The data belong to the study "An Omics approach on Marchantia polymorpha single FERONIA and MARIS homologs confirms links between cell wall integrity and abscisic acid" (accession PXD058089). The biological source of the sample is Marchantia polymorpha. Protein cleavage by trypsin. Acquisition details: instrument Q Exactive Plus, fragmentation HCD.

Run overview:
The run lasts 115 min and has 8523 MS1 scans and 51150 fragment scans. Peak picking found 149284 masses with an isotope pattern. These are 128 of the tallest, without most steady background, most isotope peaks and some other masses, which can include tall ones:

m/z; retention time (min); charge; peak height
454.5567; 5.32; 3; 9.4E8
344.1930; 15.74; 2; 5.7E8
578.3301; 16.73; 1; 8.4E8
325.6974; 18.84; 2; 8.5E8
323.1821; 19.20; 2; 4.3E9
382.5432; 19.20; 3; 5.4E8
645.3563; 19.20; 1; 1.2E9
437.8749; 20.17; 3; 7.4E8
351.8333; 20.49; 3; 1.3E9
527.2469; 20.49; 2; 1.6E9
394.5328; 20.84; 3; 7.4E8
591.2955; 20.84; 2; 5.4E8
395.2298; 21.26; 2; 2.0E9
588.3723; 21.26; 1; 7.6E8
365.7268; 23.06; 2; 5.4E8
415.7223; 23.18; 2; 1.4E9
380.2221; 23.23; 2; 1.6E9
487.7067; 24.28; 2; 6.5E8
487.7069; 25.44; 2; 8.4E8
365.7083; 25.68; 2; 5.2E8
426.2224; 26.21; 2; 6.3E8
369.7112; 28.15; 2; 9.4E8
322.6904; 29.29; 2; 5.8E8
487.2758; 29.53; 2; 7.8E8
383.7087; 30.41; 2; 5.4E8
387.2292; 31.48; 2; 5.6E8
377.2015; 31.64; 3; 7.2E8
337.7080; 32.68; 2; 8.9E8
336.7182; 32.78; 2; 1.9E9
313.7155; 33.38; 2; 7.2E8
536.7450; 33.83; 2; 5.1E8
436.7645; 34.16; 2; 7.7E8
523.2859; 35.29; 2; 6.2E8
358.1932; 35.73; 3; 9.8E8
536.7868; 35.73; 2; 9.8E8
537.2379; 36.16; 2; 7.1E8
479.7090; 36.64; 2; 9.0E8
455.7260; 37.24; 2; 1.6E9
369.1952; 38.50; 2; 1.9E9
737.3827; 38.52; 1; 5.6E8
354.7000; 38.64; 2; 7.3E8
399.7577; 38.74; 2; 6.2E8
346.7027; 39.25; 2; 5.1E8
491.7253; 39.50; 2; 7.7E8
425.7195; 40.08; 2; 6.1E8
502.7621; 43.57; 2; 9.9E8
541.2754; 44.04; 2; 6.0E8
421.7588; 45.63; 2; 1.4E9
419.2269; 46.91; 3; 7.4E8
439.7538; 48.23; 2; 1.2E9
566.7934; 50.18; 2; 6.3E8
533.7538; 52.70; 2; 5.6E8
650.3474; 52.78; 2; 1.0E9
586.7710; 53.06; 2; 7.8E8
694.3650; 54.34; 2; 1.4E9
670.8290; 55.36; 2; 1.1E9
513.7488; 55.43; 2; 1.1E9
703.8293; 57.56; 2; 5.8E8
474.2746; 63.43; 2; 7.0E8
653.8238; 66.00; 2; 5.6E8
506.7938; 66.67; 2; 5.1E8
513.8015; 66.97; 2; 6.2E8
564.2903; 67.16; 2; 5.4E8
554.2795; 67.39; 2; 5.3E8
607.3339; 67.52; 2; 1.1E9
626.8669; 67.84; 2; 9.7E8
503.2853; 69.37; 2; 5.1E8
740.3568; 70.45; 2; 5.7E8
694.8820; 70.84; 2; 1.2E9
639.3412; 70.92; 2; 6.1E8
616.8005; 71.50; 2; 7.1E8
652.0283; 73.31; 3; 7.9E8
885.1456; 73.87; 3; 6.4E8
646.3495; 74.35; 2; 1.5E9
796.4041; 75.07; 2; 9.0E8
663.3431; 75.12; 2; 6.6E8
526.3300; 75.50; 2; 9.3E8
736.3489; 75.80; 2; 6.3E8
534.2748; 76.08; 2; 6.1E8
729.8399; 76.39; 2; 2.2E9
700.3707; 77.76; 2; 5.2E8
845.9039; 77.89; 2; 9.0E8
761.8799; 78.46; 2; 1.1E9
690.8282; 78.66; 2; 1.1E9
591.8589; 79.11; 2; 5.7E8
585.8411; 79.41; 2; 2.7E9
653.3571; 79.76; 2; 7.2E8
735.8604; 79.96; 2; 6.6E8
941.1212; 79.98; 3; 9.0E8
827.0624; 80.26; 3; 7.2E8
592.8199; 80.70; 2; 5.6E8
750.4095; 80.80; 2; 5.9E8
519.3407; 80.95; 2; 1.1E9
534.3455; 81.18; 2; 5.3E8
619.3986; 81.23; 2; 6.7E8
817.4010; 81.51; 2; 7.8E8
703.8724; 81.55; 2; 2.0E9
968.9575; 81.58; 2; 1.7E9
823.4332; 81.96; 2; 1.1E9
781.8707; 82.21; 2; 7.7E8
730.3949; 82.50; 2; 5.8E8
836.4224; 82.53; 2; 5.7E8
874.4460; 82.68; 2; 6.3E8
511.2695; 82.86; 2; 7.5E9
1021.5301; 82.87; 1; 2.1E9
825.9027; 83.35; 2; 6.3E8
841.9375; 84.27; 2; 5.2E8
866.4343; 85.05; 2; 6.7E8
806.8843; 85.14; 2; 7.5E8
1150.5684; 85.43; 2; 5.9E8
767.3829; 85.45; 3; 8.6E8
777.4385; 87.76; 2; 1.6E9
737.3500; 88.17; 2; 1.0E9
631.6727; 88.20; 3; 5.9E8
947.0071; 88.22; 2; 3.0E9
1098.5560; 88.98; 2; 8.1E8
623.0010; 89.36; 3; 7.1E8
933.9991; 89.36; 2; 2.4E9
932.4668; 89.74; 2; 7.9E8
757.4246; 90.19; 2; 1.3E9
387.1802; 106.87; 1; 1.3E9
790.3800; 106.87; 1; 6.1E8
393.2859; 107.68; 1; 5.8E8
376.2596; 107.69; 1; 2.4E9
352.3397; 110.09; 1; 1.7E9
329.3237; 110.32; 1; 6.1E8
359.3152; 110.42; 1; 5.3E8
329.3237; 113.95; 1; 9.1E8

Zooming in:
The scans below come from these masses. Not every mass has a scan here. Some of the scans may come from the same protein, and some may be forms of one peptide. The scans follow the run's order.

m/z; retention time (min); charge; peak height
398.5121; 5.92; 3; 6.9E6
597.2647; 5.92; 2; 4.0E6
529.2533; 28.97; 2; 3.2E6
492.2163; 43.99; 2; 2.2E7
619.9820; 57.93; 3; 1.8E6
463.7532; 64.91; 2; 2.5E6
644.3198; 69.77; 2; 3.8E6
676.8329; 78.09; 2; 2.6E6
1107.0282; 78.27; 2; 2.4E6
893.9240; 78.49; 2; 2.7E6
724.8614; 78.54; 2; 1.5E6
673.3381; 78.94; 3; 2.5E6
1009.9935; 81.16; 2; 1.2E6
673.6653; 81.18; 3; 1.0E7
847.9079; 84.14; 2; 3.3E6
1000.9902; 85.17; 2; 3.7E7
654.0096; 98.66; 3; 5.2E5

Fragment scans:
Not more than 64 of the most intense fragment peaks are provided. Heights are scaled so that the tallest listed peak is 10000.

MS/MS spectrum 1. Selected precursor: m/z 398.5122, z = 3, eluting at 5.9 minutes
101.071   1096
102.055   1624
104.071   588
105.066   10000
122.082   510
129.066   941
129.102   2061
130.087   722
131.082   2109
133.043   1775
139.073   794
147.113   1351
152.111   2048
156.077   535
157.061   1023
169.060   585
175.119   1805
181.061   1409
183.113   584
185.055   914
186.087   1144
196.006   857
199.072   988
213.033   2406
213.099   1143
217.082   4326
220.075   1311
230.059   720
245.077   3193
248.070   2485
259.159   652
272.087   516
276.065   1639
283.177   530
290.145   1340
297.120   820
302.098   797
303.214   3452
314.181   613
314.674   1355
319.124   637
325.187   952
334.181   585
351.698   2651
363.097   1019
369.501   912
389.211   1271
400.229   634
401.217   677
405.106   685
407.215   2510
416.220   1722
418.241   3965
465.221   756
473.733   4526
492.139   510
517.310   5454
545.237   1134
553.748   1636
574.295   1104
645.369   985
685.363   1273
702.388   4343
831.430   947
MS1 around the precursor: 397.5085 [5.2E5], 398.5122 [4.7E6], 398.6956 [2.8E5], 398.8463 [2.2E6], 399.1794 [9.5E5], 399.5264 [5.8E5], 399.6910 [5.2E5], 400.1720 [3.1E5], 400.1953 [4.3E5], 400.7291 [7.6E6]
Fragment assignments:
517.310  y4
473.733  y8++
702.388  y6
217.082  int(DE-CO)
418.241  y3
303.214  y2
245.077  int(DE)
351.698  y6++
407.215  y7-H2O++
248.070  b2
129.102  y1-H2O
152.111  y2++
133.043  C(cam) immonium
416.220  y7++
276.065  int(C(cam)D)
553.748  y9++
102.055  E immonium
314.674  y5-NH3++
147.113  y1
220.075  a2
685.363  y6-NH3
186.087  int(GQ)
545.237  y9-NH3++
101.071  Q immonium
363.097  b3
645.369  y5
831.430  y7
369.501  y9+++
302.098  int(DEG)
465.221  y8-NH3++
130.087  y1-NH3
230.059  b2-H2O
405.106  int(C(cam)DE)
401.217  y3-NH3
259.159  y4++
400.229  y3-H2O
314.181  y5-H2O++
492.139  b4
Sequence: SC(cam)DEGQVDRK
Posterior probability: 99%
Source protein: Isovaleryl-CoA dehydrogenase, mitochondrial (MARPO_0079s0031, A0A2R6WL09)

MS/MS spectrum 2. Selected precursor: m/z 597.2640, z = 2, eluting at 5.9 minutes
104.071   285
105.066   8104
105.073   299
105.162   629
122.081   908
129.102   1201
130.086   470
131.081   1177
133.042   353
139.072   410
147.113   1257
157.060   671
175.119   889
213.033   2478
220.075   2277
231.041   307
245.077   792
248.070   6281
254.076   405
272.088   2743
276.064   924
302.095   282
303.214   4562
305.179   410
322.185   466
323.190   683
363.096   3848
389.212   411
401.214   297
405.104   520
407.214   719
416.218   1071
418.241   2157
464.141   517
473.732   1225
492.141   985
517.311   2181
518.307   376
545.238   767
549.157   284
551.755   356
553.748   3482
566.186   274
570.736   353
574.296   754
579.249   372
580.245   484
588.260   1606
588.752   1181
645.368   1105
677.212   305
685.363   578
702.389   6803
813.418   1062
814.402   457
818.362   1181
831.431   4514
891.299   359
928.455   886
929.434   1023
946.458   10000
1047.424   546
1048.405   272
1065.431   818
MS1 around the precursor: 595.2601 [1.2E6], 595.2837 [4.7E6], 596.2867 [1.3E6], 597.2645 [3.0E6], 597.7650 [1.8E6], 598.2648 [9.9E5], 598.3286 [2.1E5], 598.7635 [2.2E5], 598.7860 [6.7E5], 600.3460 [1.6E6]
Same neutral mass as scan 1, in a different charge state and at about the same time. Recurring here: scan 1's y3, y4, y5, y6, y7, y7++, y8++ and y9++.
Fragment assignments:
946.458  y8
702.389  y6
248.070  b2
303.214  y2
831.431  y7
363.096  b3
553.748  y9++
220.075  a2
517.311  y4
418.241  y3
588.260  precursor-H2O++
147.113  y1
473.732  y8++
129.102  y1-H2O
588.752  precursor-NH3++
645.368  y5
416.218  y7++
813.418  y7-H2O
929.434  y8-NH3
492.141  b4
276.064  int(C(cam)D)
928.455  y8-H2O
245.077  int(DE)
545.238  y9-NH3++
407.214  y7-H2O++
323.190  y5++
685.363  y6-NH3
1047.424  b9
405.104  int(C(cam)DE)
464.141  a4
130.086  y1-NH3
814.402  y7-NH3
133.042  C(cam) immonium
677.212  b6
401.214  y3-NH3
549.157  b5
302.095  int(DEG)
Sequence: SC(cam)DEGQVDRK
Posterior probability: 99%
Source protein: Isovaleryl-CoA dehydrogenase, mitochondrial (MARPO_0079s0031, A0A2R6WL09)

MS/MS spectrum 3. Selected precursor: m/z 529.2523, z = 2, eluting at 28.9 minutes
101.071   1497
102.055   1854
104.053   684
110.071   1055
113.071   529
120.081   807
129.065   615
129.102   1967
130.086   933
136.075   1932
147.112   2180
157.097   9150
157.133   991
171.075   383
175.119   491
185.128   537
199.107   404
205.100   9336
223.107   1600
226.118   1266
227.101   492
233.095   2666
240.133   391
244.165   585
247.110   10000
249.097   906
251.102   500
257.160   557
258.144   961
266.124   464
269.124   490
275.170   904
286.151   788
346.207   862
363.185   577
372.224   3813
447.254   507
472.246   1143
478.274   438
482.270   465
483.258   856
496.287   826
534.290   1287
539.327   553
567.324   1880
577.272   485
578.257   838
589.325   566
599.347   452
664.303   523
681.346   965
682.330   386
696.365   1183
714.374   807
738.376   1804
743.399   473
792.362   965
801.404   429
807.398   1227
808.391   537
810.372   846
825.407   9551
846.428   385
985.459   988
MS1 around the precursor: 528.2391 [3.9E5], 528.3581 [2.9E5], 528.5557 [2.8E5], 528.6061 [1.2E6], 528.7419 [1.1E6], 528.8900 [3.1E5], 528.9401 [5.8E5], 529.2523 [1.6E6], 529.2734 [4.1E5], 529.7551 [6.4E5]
Fragment assignments:
825.407  y8
205.100  a2
233.095  b2
147.112  y1
129.102  y1-H2O
738.376  y7
101.071  Q immonium
534.290  y5
807.398  y8-H2O
258.144  y2-NH3
130.086  y1-NH3
275.170  y2
346.207  y3
120.081  F immonium
104.053  M immonium
257.160  y2-H2O
447.254  y4
Sequence: TMSGFSTAQK
Posterior probability: 99%
Source protein: Isovaleryl-CoA dehydrogenase, mitochondrial (MARPO_0079s0031, A0A2R6WL09)
Apparently also in the isolation window: ERPLAESSDVQPQK (3+, m/z 528.61): b2 286.151, y3 372.224, b4 496.287, b5 567.324, y5 599.347, b6 696.365, y6 714.374, y7 801.404, b9 985.459

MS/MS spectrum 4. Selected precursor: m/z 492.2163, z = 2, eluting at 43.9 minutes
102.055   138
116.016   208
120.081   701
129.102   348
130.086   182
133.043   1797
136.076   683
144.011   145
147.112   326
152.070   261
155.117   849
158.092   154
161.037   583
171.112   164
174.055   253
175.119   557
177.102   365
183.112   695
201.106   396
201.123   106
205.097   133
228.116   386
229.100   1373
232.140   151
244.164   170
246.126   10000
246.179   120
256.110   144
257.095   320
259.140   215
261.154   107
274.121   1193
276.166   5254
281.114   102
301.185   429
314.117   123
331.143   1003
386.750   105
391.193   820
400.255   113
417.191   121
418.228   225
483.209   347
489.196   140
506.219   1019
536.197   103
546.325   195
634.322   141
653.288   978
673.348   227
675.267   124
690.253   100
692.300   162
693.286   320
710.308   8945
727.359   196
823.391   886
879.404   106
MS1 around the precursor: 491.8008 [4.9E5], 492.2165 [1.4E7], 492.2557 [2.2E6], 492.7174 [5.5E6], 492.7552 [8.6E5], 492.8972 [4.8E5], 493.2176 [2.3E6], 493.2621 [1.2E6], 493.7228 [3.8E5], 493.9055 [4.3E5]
Fragment assignments:
246.126  a2
710.308  y5
133.043  a1
274.121  b2
823.391  y6
175.119  y1
483.209  precursor-H2O++
693.286  y5-NH3
158.092  y1-NH3
256.110  b2-H2O
Sequence: C(cam)LMC(cam)IMR
Posterior probability: 30%
Source protein: PGG domain-containing protein (AXG93_2958s1150, A0A176VFV3), if the peptide is right

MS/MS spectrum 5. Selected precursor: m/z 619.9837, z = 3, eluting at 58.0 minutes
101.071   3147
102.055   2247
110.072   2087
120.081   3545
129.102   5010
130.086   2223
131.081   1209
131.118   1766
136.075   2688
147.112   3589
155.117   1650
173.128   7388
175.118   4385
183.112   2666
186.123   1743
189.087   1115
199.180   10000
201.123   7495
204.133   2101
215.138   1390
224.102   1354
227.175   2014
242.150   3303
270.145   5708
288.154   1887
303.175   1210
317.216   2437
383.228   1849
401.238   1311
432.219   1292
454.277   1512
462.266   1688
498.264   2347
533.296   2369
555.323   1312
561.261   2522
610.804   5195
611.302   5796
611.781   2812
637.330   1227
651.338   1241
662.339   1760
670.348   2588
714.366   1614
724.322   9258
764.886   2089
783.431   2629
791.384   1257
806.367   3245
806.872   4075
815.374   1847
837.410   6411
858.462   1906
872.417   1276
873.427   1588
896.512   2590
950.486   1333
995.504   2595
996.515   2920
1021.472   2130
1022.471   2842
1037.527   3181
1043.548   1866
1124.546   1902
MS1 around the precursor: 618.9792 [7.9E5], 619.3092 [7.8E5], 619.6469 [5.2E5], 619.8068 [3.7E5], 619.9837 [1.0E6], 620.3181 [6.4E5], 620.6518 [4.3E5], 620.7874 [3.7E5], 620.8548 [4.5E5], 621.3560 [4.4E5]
Fragment assignments:
201.123  b2
173.128  a2
129.102  y1-H2O
806.872  b15++
147.112  y1
101.071  Q immonium
183.112  b2-H2O
783.431  y7
896.512  y8
670.348  y6
317.216  y3
102.055  E immonium
130.086  y1-NH3
764.886  y14++
110.072  H immonium
1043.548  y9
815.374  b8
714.366  y13++
454.277  y4
555.323  y5
Sequence: ISETGAQQM(ox)LLDTHAVK
Posterior probability: 99%
Source protein: Uncharacterized protein (MARPO_0030s0152, A0A2R6X8L8)
Apparently also in the isolation window: LIQDNHLTEEEASSLR (3+, m/z 618.98): y1 175.118, b2 227.175, y4 462.266, y6 662.339, y7 791.384, y9 1021.472

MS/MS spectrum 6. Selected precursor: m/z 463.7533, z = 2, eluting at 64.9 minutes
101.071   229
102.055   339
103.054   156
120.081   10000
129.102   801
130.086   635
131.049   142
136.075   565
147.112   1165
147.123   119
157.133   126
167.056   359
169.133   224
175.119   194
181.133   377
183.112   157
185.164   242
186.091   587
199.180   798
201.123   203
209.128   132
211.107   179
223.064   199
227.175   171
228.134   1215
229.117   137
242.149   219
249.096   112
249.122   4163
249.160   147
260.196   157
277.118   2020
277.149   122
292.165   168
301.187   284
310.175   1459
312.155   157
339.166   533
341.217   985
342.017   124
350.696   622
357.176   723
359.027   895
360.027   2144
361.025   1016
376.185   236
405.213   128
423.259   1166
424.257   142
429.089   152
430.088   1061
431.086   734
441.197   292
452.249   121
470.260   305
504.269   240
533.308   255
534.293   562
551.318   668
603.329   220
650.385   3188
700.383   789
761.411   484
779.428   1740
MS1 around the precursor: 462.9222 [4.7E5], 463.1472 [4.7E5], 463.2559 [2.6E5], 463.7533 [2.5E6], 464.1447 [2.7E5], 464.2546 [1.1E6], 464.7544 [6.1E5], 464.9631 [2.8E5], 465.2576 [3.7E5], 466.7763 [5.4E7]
Fragment assignments:
120.081  F immonium
249.122  a2
650.385  y5
277.118  b2
779.428  y6
310.175  y2
228.134  int(VQ)
423.259  y3
147.112  y1
341.217  int(VQL)
129.102  y1-H2O
357.176  int(EVQ)
551.318  y4
130.086  y1-NH3
136.075  Y immonium
534.293  y4-NH3
339.166  int(EVQ-H2O)
761.411  y6-H2O
102.055  E immonium
470.260  int(EVQL)
533.308  y4-H2O
376.185  b3
101.071  Q immonium
242.149  int(QL)
201.123  int(EV-CO)
211.107  int(EV-H2O)
292.165  y2-H2O
229.117  int(EV)
405.213  int(QLY)
Sequence: FEVQLYK
Posterior probability: 99%
Source protein: non-specific serine/threonine protein kinase (AXG93_4751s1340, A0A176VF60)

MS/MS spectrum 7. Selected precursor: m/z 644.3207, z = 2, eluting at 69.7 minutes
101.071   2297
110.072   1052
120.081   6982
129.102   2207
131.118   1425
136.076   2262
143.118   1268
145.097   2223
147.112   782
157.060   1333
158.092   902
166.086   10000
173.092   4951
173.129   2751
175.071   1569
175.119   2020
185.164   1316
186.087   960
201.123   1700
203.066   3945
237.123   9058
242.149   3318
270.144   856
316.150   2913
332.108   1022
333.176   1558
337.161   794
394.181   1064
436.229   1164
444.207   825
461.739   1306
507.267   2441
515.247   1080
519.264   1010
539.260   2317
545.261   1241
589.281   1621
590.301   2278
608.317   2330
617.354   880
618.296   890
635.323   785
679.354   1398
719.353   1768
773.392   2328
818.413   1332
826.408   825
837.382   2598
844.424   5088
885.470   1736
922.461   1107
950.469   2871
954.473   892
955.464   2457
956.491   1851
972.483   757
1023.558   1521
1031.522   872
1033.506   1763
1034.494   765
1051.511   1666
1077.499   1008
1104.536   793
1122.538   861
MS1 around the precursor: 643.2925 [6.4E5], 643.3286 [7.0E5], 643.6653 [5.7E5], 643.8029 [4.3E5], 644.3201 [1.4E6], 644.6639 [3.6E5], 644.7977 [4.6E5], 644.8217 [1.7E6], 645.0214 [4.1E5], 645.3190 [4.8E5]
Fragment assignments:
166.086  y1
237.123  y2
120.081  F immonium
844.424  y9
173.092  int(TA)
203.066  b2
242.149  int(LQ)
316.150  b3
950.469  b10
837.382  b9
955.464  y10-NH3
773.392  y8
101.071  Q immonium
145.097  int(TA-CO)
1033.506  b11-H2O
1051.511  b11
175.071  a2
515.247  b5
110.072  H immonium
954.473  y10-H2O
1122.538  b12
444.207  b4
826.408  y9-H2O
337.161  int(AGAH)
1104.536  b12-H2O
635.323  precursor-H2O++
1034.494  b11-NH3
972.483  y10
Sequence: SDLQAGAHGITAF
Posterior probability: 99%
Source protein: Isovaleryl-CoA dehydrogenase, mitochondrial (MARPO_0079s0031, A0A2R6WL09)

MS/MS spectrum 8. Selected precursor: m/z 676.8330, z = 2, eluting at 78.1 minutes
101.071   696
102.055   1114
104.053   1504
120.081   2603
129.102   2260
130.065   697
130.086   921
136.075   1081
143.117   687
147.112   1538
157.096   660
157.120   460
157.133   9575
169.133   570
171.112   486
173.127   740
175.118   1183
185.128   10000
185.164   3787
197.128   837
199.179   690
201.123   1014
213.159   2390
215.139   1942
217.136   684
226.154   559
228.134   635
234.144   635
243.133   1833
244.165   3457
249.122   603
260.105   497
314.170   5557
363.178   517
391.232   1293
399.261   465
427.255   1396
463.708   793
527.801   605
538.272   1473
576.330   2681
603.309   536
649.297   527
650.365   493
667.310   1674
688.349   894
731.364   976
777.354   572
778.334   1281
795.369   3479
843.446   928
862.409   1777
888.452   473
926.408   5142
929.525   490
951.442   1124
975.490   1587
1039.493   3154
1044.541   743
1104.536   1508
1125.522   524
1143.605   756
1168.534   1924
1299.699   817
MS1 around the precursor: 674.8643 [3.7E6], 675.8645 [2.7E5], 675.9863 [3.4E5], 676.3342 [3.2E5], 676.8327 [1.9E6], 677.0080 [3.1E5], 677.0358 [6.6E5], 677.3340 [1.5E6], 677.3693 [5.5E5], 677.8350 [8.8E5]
Fragment assignments:
185.128  b2
157.133  a2
314.170  b3
926.408  y7
795.369  y6
244.165  y2
1039.493  y8
120.081  F immonium
129.102  y1-H2O
215.139  int(LE-CO)
1168.534  y9
243.133  int(LE)
862.409  y7-CH4SO
667.310  y5
975.490  y8-CH4SO
147.112  y1
1104.536  y9-CH4SO
104.053  M immonium
538.272  y4
427.255  b4
391.232  y3
778.334  y6-NH3
102.055  E immonium
130.086  y1-NH3
463.708  y7++
101.071  Q immonium
777.354  y6-H2O
226.154  y2-H2O
603.309  y5-CH4SO
649.297  y5-H2O
260.105  int(MQ)
399.261  a4
Sequence: ALELMQEM(ox)FPK
Posterior probability: 99%
Source protein: SGNH hydrolase-type esterase domain-containing protein (AXG93_3415s1000, A0A176WEA7)

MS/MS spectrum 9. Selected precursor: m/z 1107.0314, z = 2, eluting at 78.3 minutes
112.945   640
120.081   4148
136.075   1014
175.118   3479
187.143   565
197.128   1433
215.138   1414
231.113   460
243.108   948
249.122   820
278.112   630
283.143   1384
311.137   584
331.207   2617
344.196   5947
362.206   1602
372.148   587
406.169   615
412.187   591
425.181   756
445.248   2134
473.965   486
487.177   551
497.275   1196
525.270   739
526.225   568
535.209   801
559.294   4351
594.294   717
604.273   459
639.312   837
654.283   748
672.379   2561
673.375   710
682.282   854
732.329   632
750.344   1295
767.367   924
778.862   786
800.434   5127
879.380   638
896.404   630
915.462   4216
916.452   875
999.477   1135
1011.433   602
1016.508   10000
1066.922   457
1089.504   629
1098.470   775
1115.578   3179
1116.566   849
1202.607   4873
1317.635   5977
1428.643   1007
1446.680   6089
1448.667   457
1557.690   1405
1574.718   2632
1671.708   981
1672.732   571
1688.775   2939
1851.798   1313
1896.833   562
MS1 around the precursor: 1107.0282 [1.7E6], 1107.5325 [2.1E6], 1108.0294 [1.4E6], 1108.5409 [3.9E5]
Fragment assignments:
1016.508  y9
1446.680  y13
1317.635  y12
344.196  b3-H2O
800.434  y7
1202.607  y11
559.294  y5
915.462  y8
120.081  F immonium
175.118  y1
1115.578  y10
1688.775  y15
331.207  y3
672.379  y6
445.248  y4
362.206  b3
197.128  b2-H2O
215.138  b2
283.143  int(FY-CO)
750.344  b6-NH3
497.275  a4
999.477  y9-NH3
136.075  Y immonium
243.108  int(NQ)
767.367  b6
639.312  b5
249.122  int(TF)
535.209  int(YNQE)
778.862  y14-H2O++
1098.470  b9
425.181  int(FYN)
525.270  b4
879.380  b7-NH3
278.112  int(YN)
896.404  b7
406.169  int(YNQ)
1011.433  b8
412.187  int(TFY)
372.148  int(NQE)
311.137  int(FY)
526.225  int(TFYN)
187.143  a2
487.177  int(NQED)
231.113  int(TF-H2O)
Sequence: ITFYNQEDSVTDQLNNGVR
Posterior probability: 99%
Source protein: Phosphatidylinositol-specific phospholipase C X domain-containing protein (Mp_1g11610, A0AAF6AP25)

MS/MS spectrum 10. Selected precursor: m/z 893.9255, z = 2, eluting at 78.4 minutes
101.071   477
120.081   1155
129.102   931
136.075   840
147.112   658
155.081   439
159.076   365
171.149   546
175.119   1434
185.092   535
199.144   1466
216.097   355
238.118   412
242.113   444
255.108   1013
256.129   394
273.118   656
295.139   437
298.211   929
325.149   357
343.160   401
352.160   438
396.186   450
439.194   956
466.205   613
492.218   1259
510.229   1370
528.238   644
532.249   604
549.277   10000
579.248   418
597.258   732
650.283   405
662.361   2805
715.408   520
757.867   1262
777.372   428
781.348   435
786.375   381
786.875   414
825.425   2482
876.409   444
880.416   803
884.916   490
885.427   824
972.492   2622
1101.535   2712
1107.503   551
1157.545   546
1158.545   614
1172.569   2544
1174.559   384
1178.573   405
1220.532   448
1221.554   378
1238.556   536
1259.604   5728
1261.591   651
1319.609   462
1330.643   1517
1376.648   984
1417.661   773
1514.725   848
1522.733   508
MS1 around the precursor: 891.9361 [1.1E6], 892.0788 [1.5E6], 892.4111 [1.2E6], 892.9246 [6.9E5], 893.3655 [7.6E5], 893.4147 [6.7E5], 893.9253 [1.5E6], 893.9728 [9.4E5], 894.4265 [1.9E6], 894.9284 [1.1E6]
Fragment assignments:
549.277  y4
1259.604  y10
662.361  y5
1101.535  y8
972.492  y7
1172.569  y9
825.425  y6
1330.643  y11
175.119  y1
510.229  b7-H2O
757.867  y13++
120.081  F immonium
255.108  b4-H2O
439.194  b6-H2O
1514.725  y13
136.075  Y immonium
1417.661  y12
597.258  b8-H2O
273.118  b4
528.238  b7
532.249  y4-NH3
1238.556  b13
185.092  int(PS)
884.916  precursor-H2O++
242.113  int(GPS)
155.081  int(GP)
352.160  b5-H2O
777.372  y14-H2O++
786.875  y14++ isotope
238.118  int(TGP-H2O)
343.160  int(TGPS)
256.129  int(TGP)
786.375  y14++
159.076  int(GT)
216.097  b3
Sequence: GGTGPSASAEFYLPNYR
Posterior probability: 99%
Source protein: non-specific serine/threonine protein kinase (AXG93_4751s1340, A0A176VF60)

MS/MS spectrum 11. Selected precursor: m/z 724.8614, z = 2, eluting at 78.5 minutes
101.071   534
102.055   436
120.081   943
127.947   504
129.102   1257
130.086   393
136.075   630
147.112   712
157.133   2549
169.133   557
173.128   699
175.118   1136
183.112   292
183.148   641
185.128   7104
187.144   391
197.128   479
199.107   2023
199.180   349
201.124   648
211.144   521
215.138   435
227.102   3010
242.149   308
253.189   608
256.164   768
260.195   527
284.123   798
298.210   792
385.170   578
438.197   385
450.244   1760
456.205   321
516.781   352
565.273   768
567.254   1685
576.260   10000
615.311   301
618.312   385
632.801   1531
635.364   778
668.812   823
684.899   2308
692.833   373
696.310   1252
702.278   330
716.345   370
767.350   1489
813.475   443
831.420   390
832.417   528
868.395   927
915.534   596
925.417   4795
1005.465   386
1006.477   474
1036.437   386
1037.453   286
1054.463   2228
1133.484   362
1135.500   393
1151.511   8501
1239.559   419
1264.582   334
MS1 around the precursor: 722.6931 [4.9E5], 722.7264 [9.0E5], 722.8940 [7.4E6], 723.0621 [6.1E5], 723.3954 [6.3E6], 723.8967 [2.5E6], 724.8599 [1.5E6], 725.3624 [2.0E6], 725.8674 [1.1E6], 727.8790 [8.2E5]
Fragment assignments:
576.260  y10++
1151.511  y10
185.128  b2
925.417  y8
227.102  int(PE)
157.133  a2
1054.463  y9
199.107  int(PE-CO)
450.244  y3
567.254  y10-H2O++
632.801  y11++
767.350  y6
696.310  y5
175.118  y1
120.081  F immonium
868.395  y7
284.123  int(PEG)
298.210  b3
565.273  y4
183.148  int(LP-CO)
385.170  int(PEGT)
101.071  Q immonium
211.144  int(LP)
102.055  E immonium
716.345  precursor-NH3++
456.205  int(PEGTA)
Sequence: ALLPEGTAMDFQR
Posterior probability: 99%
Source protein: Uncharacterized protein (MARPO_0030s0152, A0A2R6X8L8)

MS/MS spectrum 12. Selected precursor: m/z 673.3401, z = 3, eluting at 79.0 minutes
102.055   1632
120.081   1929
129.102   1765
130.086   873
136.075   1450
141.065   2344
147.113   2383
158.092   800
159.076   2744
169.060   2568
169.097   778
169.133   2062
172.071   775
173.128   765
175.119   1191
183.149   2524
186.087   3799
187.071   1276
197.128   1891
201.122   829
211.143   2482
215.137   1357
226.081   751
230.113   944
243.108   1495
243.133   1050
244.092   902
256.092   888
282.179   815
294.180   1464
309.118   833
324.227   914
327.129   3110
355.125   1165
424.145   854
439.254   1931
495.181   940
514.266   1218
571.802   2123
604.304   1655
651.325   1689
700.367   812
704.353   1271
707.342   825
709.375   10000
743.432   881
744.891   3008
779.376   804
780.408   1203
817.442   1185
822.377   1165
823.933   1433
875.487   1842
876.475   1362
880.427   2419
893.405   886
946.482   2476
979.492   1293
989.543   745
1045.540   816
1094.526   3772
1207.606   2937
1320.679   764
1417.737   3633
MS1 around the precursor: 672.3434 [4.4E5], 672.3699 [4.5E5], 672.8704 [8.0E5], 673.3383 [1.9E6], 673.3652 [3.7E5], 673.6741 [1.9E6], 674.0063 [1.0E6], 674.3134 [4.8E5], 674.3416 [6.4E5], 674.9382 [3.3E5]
Fragment assignments:
709.375  y12++
186.087  b2
1094.526  y9
1417.737  y12
744.891  y13++
1207.606  y10
159.076  int(SA)
169.060  b2-NH3
183.149  int(PL-CO)
211.143  int(PL)
880.427  y7
147.113  y1
141.065  int(SA-H2O)
439.254  int(PLLD)
120.081  F immonium
129.102  y1-H2O
651.325  y5
604.304  y10++
102.055  E immonium
243.108  b3
294.180  y2
136.075  Y immonium
823.933  y15++
979.492  y8
187.071  int(GE)
514.266  y4
780.408  y14++
355.125  b4-NH3
230.113  int(TQ)
324.227  int(PLL)
130.086  y1-NH3
201.122  int(VT)
282.179  int(APL)
700.367  y12-H2O++
779.376  y6
158.092  a2
169.097  int(AP)
172.071  int(NG)
173.128  int(VT-CO)
1320.679  y11
226.081  b3-NH3
Sequence: ANGESAAPLLDVTQHGYFK
Posterior probability: 99%
Source protein: Large ribosomal subunit protein uL15/eL18 domain-containing protein (AXG93_1278s1100, A0A176WUG8)

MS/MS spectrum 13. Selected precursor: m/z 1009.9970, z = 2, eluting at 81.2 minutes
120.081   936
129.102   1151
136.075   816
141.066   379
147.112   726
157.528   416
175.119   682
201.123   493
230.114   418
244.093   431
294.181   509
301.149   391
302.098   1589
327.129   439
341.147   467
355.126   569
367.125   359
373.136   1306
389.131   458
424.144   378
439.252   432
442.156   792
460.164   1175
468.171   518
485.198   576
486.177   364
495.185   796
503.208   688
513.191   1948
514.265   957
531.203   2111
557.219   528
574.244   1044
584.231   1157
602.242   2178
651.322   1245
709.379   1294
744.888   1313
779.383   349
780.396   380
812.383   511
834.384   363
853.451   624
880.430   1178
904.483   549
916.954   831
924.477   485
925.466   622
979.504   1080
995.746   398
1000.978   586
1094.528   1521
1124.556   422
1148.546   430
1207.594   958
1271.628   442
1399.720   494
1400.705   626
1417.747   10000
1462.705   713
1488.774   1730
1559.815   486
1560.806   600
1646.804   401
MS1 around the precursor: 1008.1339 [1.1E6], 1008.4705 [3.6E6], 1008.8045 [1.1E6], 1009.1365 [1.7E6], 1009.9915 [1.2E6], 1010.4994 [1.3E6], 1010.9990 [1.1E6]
Relative to scan 12, the neutral mass is about 0.98 Da heavier. Shared peaks include scan 12's y6, y7, y8, y9, y10, y12, y12++ and y13++. Moved by the same mass: scan 12's b3 to 244.093.
Fragment assignments:
1417.747  y12
602.242  b7
531.203  b6
513.191  b6-H2O
1488.774  y13
302.098  int(N(deam)GE)
1094.528  y9
744.888  y13++
373.136  b4
709.379  y12++
651.322  y5
880.430  y7
460.164  b5
584.231  b7-H2O
129.102  y1-H2O
979.504  y8
574.244  a7
1207.594  y10
514.265  y4
120.081  F immonium
916.954  y17++
136.075  Y immonium
442.156  b5-H2O
147.112  y1
503.208  a6
1400.705  y12-NH3
925.466  b10
1560.806  y14 isotope
1000.978  precursor-H2O++
355.126  b4-H2O
812.383  b9
294.181  y2
1399.720  y12-H2O
201.123  int(VT)
1559.815  y14
389.131  int(N(deam)GES)
439.252  int(PLLD)
244.093  b3
230.114  int(TQ)
779.383  y6
Sequence: AN(deam)GESAAPLLDVTQHGYFK
Posterior probability: 95%
Source protein: Large ribosomal subunit protein uL15/eL18 domain-containing protein (AXG93_1278s1100, A0A176WUG8)

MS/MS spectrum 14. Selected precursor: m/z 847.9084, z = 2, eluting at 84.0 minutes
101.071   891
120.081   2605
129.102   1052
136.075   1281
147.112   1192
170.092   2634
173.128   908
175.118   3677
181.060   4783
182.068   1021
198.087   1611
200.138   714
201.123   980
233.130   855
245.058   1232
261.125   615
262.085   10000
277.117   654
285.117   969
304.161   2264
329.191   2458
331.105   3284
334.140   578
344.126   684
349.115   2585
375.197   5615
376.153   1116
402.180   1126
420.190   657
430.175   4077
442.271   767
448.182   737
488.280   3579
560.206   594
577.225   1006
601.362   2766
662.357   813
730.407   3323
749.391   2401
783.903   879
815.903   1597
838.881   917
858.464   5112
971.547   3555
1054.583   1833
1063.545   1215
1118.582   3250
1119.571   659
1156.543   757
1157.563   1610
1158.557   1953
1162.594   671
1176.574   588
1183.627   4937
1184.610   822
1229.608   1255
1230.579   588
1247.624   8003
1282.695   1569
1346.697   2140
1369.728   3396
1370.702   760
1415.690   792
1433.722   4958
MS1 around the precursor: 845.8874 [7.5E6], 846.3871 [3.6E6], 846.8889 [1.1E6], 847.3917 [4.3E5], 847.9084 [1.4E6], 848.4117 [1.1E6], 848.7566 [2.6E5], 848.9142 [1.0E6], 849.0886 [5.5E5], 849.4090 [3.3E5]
Fragment assignments:
262.085  b2
1247.624  y10
375.197  y3
858.464  y7
1433.722  y12
1183.627  y10-CH4SO
430.175  b4-H2O
175.118  y1
488.280  y4
971.547  y8
1369.728  y12-CH4SO
730.407  y6
331.105  b3-H2O
1118.582  y9
601.362  y5
349.115  b3
304.161  y2
1346.697  y11
1054.583  y9-CH4SO
198.087  b2-CH4SO
815.903  precursor-CH4SO++
1282.695  y11-CH4SO
1229.608  y10-H2O
245.058  b2-NH3
376.153  int(VEM(ox))
577.225  b5
285.117  b3-CH4SO
101.071  Q immonium
233.130  int(M(ox)L-CO)
448.182  b4
420.190  a4
261.125  int(M(ox)L)
334.140  int(M(ox)SV)
Sequence: NM(ox)SVEM(ox)LQELLAER
Posterior probability: 99%
Source protein: Peptidase C14 caspase domain-containing protein (AXG93_237s1000, A0A176VKF0)

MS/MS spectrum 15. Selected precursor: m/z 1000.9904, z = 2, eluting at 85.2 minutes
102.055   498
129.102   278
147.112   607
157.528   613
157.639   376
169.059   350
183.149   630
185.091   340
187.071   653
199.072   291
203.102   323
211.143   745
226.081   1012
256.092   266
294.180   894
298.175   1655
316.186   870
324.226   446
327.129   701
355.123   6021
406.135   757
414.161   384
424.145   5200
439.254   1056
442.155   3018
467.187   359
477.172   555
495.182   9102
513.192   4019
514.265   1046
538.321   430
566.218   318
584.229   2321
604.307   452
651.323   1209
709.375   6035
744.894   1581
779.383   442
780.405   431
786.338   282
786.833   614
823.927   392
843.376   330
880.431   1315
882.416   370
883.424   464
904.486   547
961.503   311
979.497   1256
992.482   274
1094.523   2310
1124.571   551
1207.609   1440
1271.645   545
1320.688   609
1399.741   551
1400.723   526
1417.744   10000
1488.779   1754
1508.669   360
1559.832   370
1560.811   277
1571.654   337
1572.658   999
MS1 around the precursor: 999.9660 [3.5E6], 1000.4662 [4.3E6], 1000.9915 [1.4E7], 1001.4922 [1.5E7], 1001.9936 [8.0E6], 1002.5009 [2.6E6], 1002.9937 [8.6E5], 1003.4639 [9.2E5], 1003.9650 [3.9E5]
Against scan 12, the neutral mass is about 17.03 Da lighter. The peaks in common include scan 12's y10, y10++, y11, y12, y12++, y13++, y14++ and y15++. Moved by the same mass: scan 12's b2 to 169.059, b3 to 226.081.
Fragment assignments:
1417.744  y12
495.182  b6-H2O
709.375  y12++
355.123  b4
424.145  b5-H2O
513.192  b6
442.155  b5
584.229  b7
1094.523  y9
1488.779  y13
744.894  y13++
1207.609  y10
880.431  y7
979.497  y8
651.323  y5
439.254  int(PLLD)
514.265  y4
226.081  b3
294.180  y2
211.143  int(PL)
327.129  a4
187.071  int(GE)
183.149  int(PL-CO)
1320.688  y11
147.112  y1
1399.741  y12-H2O
1400.723  y12-NH3
102.055  E immonium
604.307  y10++
324.226  int(PLL)
779.383  y6
780.405  y14++
538.321  int(PLLDV)
823.927  y15++
414.161  a5
169.059  b2
566.218  b7-H2O
129.102  y1-H2O
Sequence: AN(-nh3)GESAAPLLDVTQHGYFK
Posterior probability: 70%
Source protein: Large ribosomal subunit protein uL15/eL18 domain-containing protein (AXG93_1278s1100, A0A176WUG8), if the peptide is right

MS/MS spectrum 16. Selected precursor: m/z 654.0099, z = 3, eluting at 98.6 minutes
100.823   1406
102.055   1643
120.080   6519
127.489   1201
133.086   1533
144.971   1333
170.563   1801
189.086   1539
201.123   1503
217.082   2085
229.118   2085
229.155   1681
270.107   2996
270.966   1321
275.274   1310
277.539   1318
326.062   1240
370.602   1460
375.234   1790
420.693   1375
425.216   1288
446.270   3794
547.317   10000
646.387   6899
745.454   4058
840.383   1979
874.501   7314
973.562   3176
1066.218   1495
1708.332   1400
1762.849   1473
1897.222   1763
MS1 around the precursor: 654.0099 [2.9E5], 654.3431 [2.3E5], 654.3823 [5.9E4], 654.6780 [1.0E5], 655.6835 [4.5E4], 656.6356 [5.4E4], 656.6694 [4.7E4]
Fragment assignments:
547.317  y5
874.501  y8
646.387  y6
120.080  F immonium
745.454  y7
446.270  y4
973.562  y9
270.107  b3-H2O
217.082  b2
229.118  int(VE)
840.383  b9
375.234  y3
102.055  E immonium
189.086  a2
201.123  int(VT)
425.216  int(PAQQ)
Sequence: DTAGPAQQAFVEVVTAISR
Posterior probability: 99%
Source protein: Non-specific serine/threonine protein kinase (AXG93_3536s1000, A0A176VGB4)

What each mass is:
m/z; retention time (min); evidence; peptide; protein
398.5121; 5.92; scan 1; SC(cam)DEGQVDRK; Isovaleryl-CoA dehydrogenase, mitochondrial (A0A2R6WL09)
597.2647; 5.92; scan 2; SC(cam)DEGQVDRK; Isovaleryl-CoA dehydrogenase, mitochondrial (A0A2R6WL09)
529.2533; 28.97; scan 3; TMSGFSTAQK; Isovaleryl-CoA dehydrogenase, mitochondrial (A0A2R6WL09)
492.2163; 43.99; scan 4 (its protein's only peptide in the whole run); C(cam)LMC(cam)IMR (only a guess); PGG domain-containing protein (A0A176VFV3), if the peptide is right (rests on one peptide)
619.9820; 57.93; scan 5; ISETGAQQM(ox)LLDTHAVK; Uncharacterized protein (A0A2R6X8L8)
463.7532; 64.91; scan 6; FEVQLYK; non-specific serine/threonine protein kinase (A0A176VF60)
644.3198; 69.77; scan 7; SDLQAGAHGITAF; Isovaleryl-CoA dehydrogenase, mitochondrial (A0A2R6WL09)
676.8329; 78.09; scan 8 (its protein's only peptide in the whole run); ALELMQEM(ox)FPK; SGNH hydrolase-type esterase domain-containing protein (A0A176WEA7) (rests on one peptide)
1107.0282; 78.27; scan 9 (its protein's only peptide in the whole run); ITFYNQEDSVTDQLNNGVR; Phosphatidylinositol-specific phospholipase C X domain-containing protein (A0AAF6AP25) (rests on one peptide)
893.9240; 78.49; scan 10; GGTGPSASAEFYLPNYR; non-specific serine/threonine protein kinase (A0A176VF60)
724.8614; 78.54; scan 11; ALLPEGTAMDFQR; Uncharacterized protein (A0A2R6X8L8)
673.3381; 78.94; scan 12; ANGESAAPLLDVTQHGYFK; Large ribosomal subunit protein uL15/eL18 domain-containing protein (A0A176WUG8)
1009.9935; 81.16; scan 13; AN(deam)GESAAPLLDVTQHGYFK; Large ribosomal subunit protein uL15/eL18 domain-containing protein (A0A176WUG8)
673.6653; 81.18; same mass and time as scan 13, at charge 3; AN(deam)GESAAPLLDVTQHGYFK; Large ribosomal subunit protein uL15/eL18 domain-containing protein (A0A176WUG8)
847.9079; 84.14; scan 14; NM(ox)SVEM(ox)LQELLAER; Peptidase C14 caspase domain-containing protein (A0A176VKF0)
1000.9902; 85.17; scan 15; AN(-nh3)GESAAPLLDVTQHGYFK (uncertain); Large ribosomal subunit protein uL15/eL18 domain-containing protein (A0A176WUG8), if the peptide is right
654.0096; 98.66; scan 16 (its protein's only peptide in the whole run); DTAGPAQQAFVEVVTAISR; Non-specific serine/threonine protein kinase (A0A176VGB4) (rests on one peptide)

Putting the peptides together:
- Scans 1, 2, 3 and 7: 3 peptides of Isovaleryl-CoA dehydrogenase, mitochondrial (MARPO_0079s0031, A0A2R6WL09). These scans cover residues 211-223, 228-237 and 344-353 of its 420 residues.
- Scans 5 and 11: 2 peptides of Uncharacterized protein (MARPO_0030s0152, A0A2R6X8L8). These scans cover residues 650-666 and 716-728 of its 843 residues.
- Scans 6 and 10: 2 peptides of non-specific serine/threonine protein kinase (AXG93_4751s1340, A0A176VF60). These scans cover residues 10-26 and 514-520 of its 554 residues.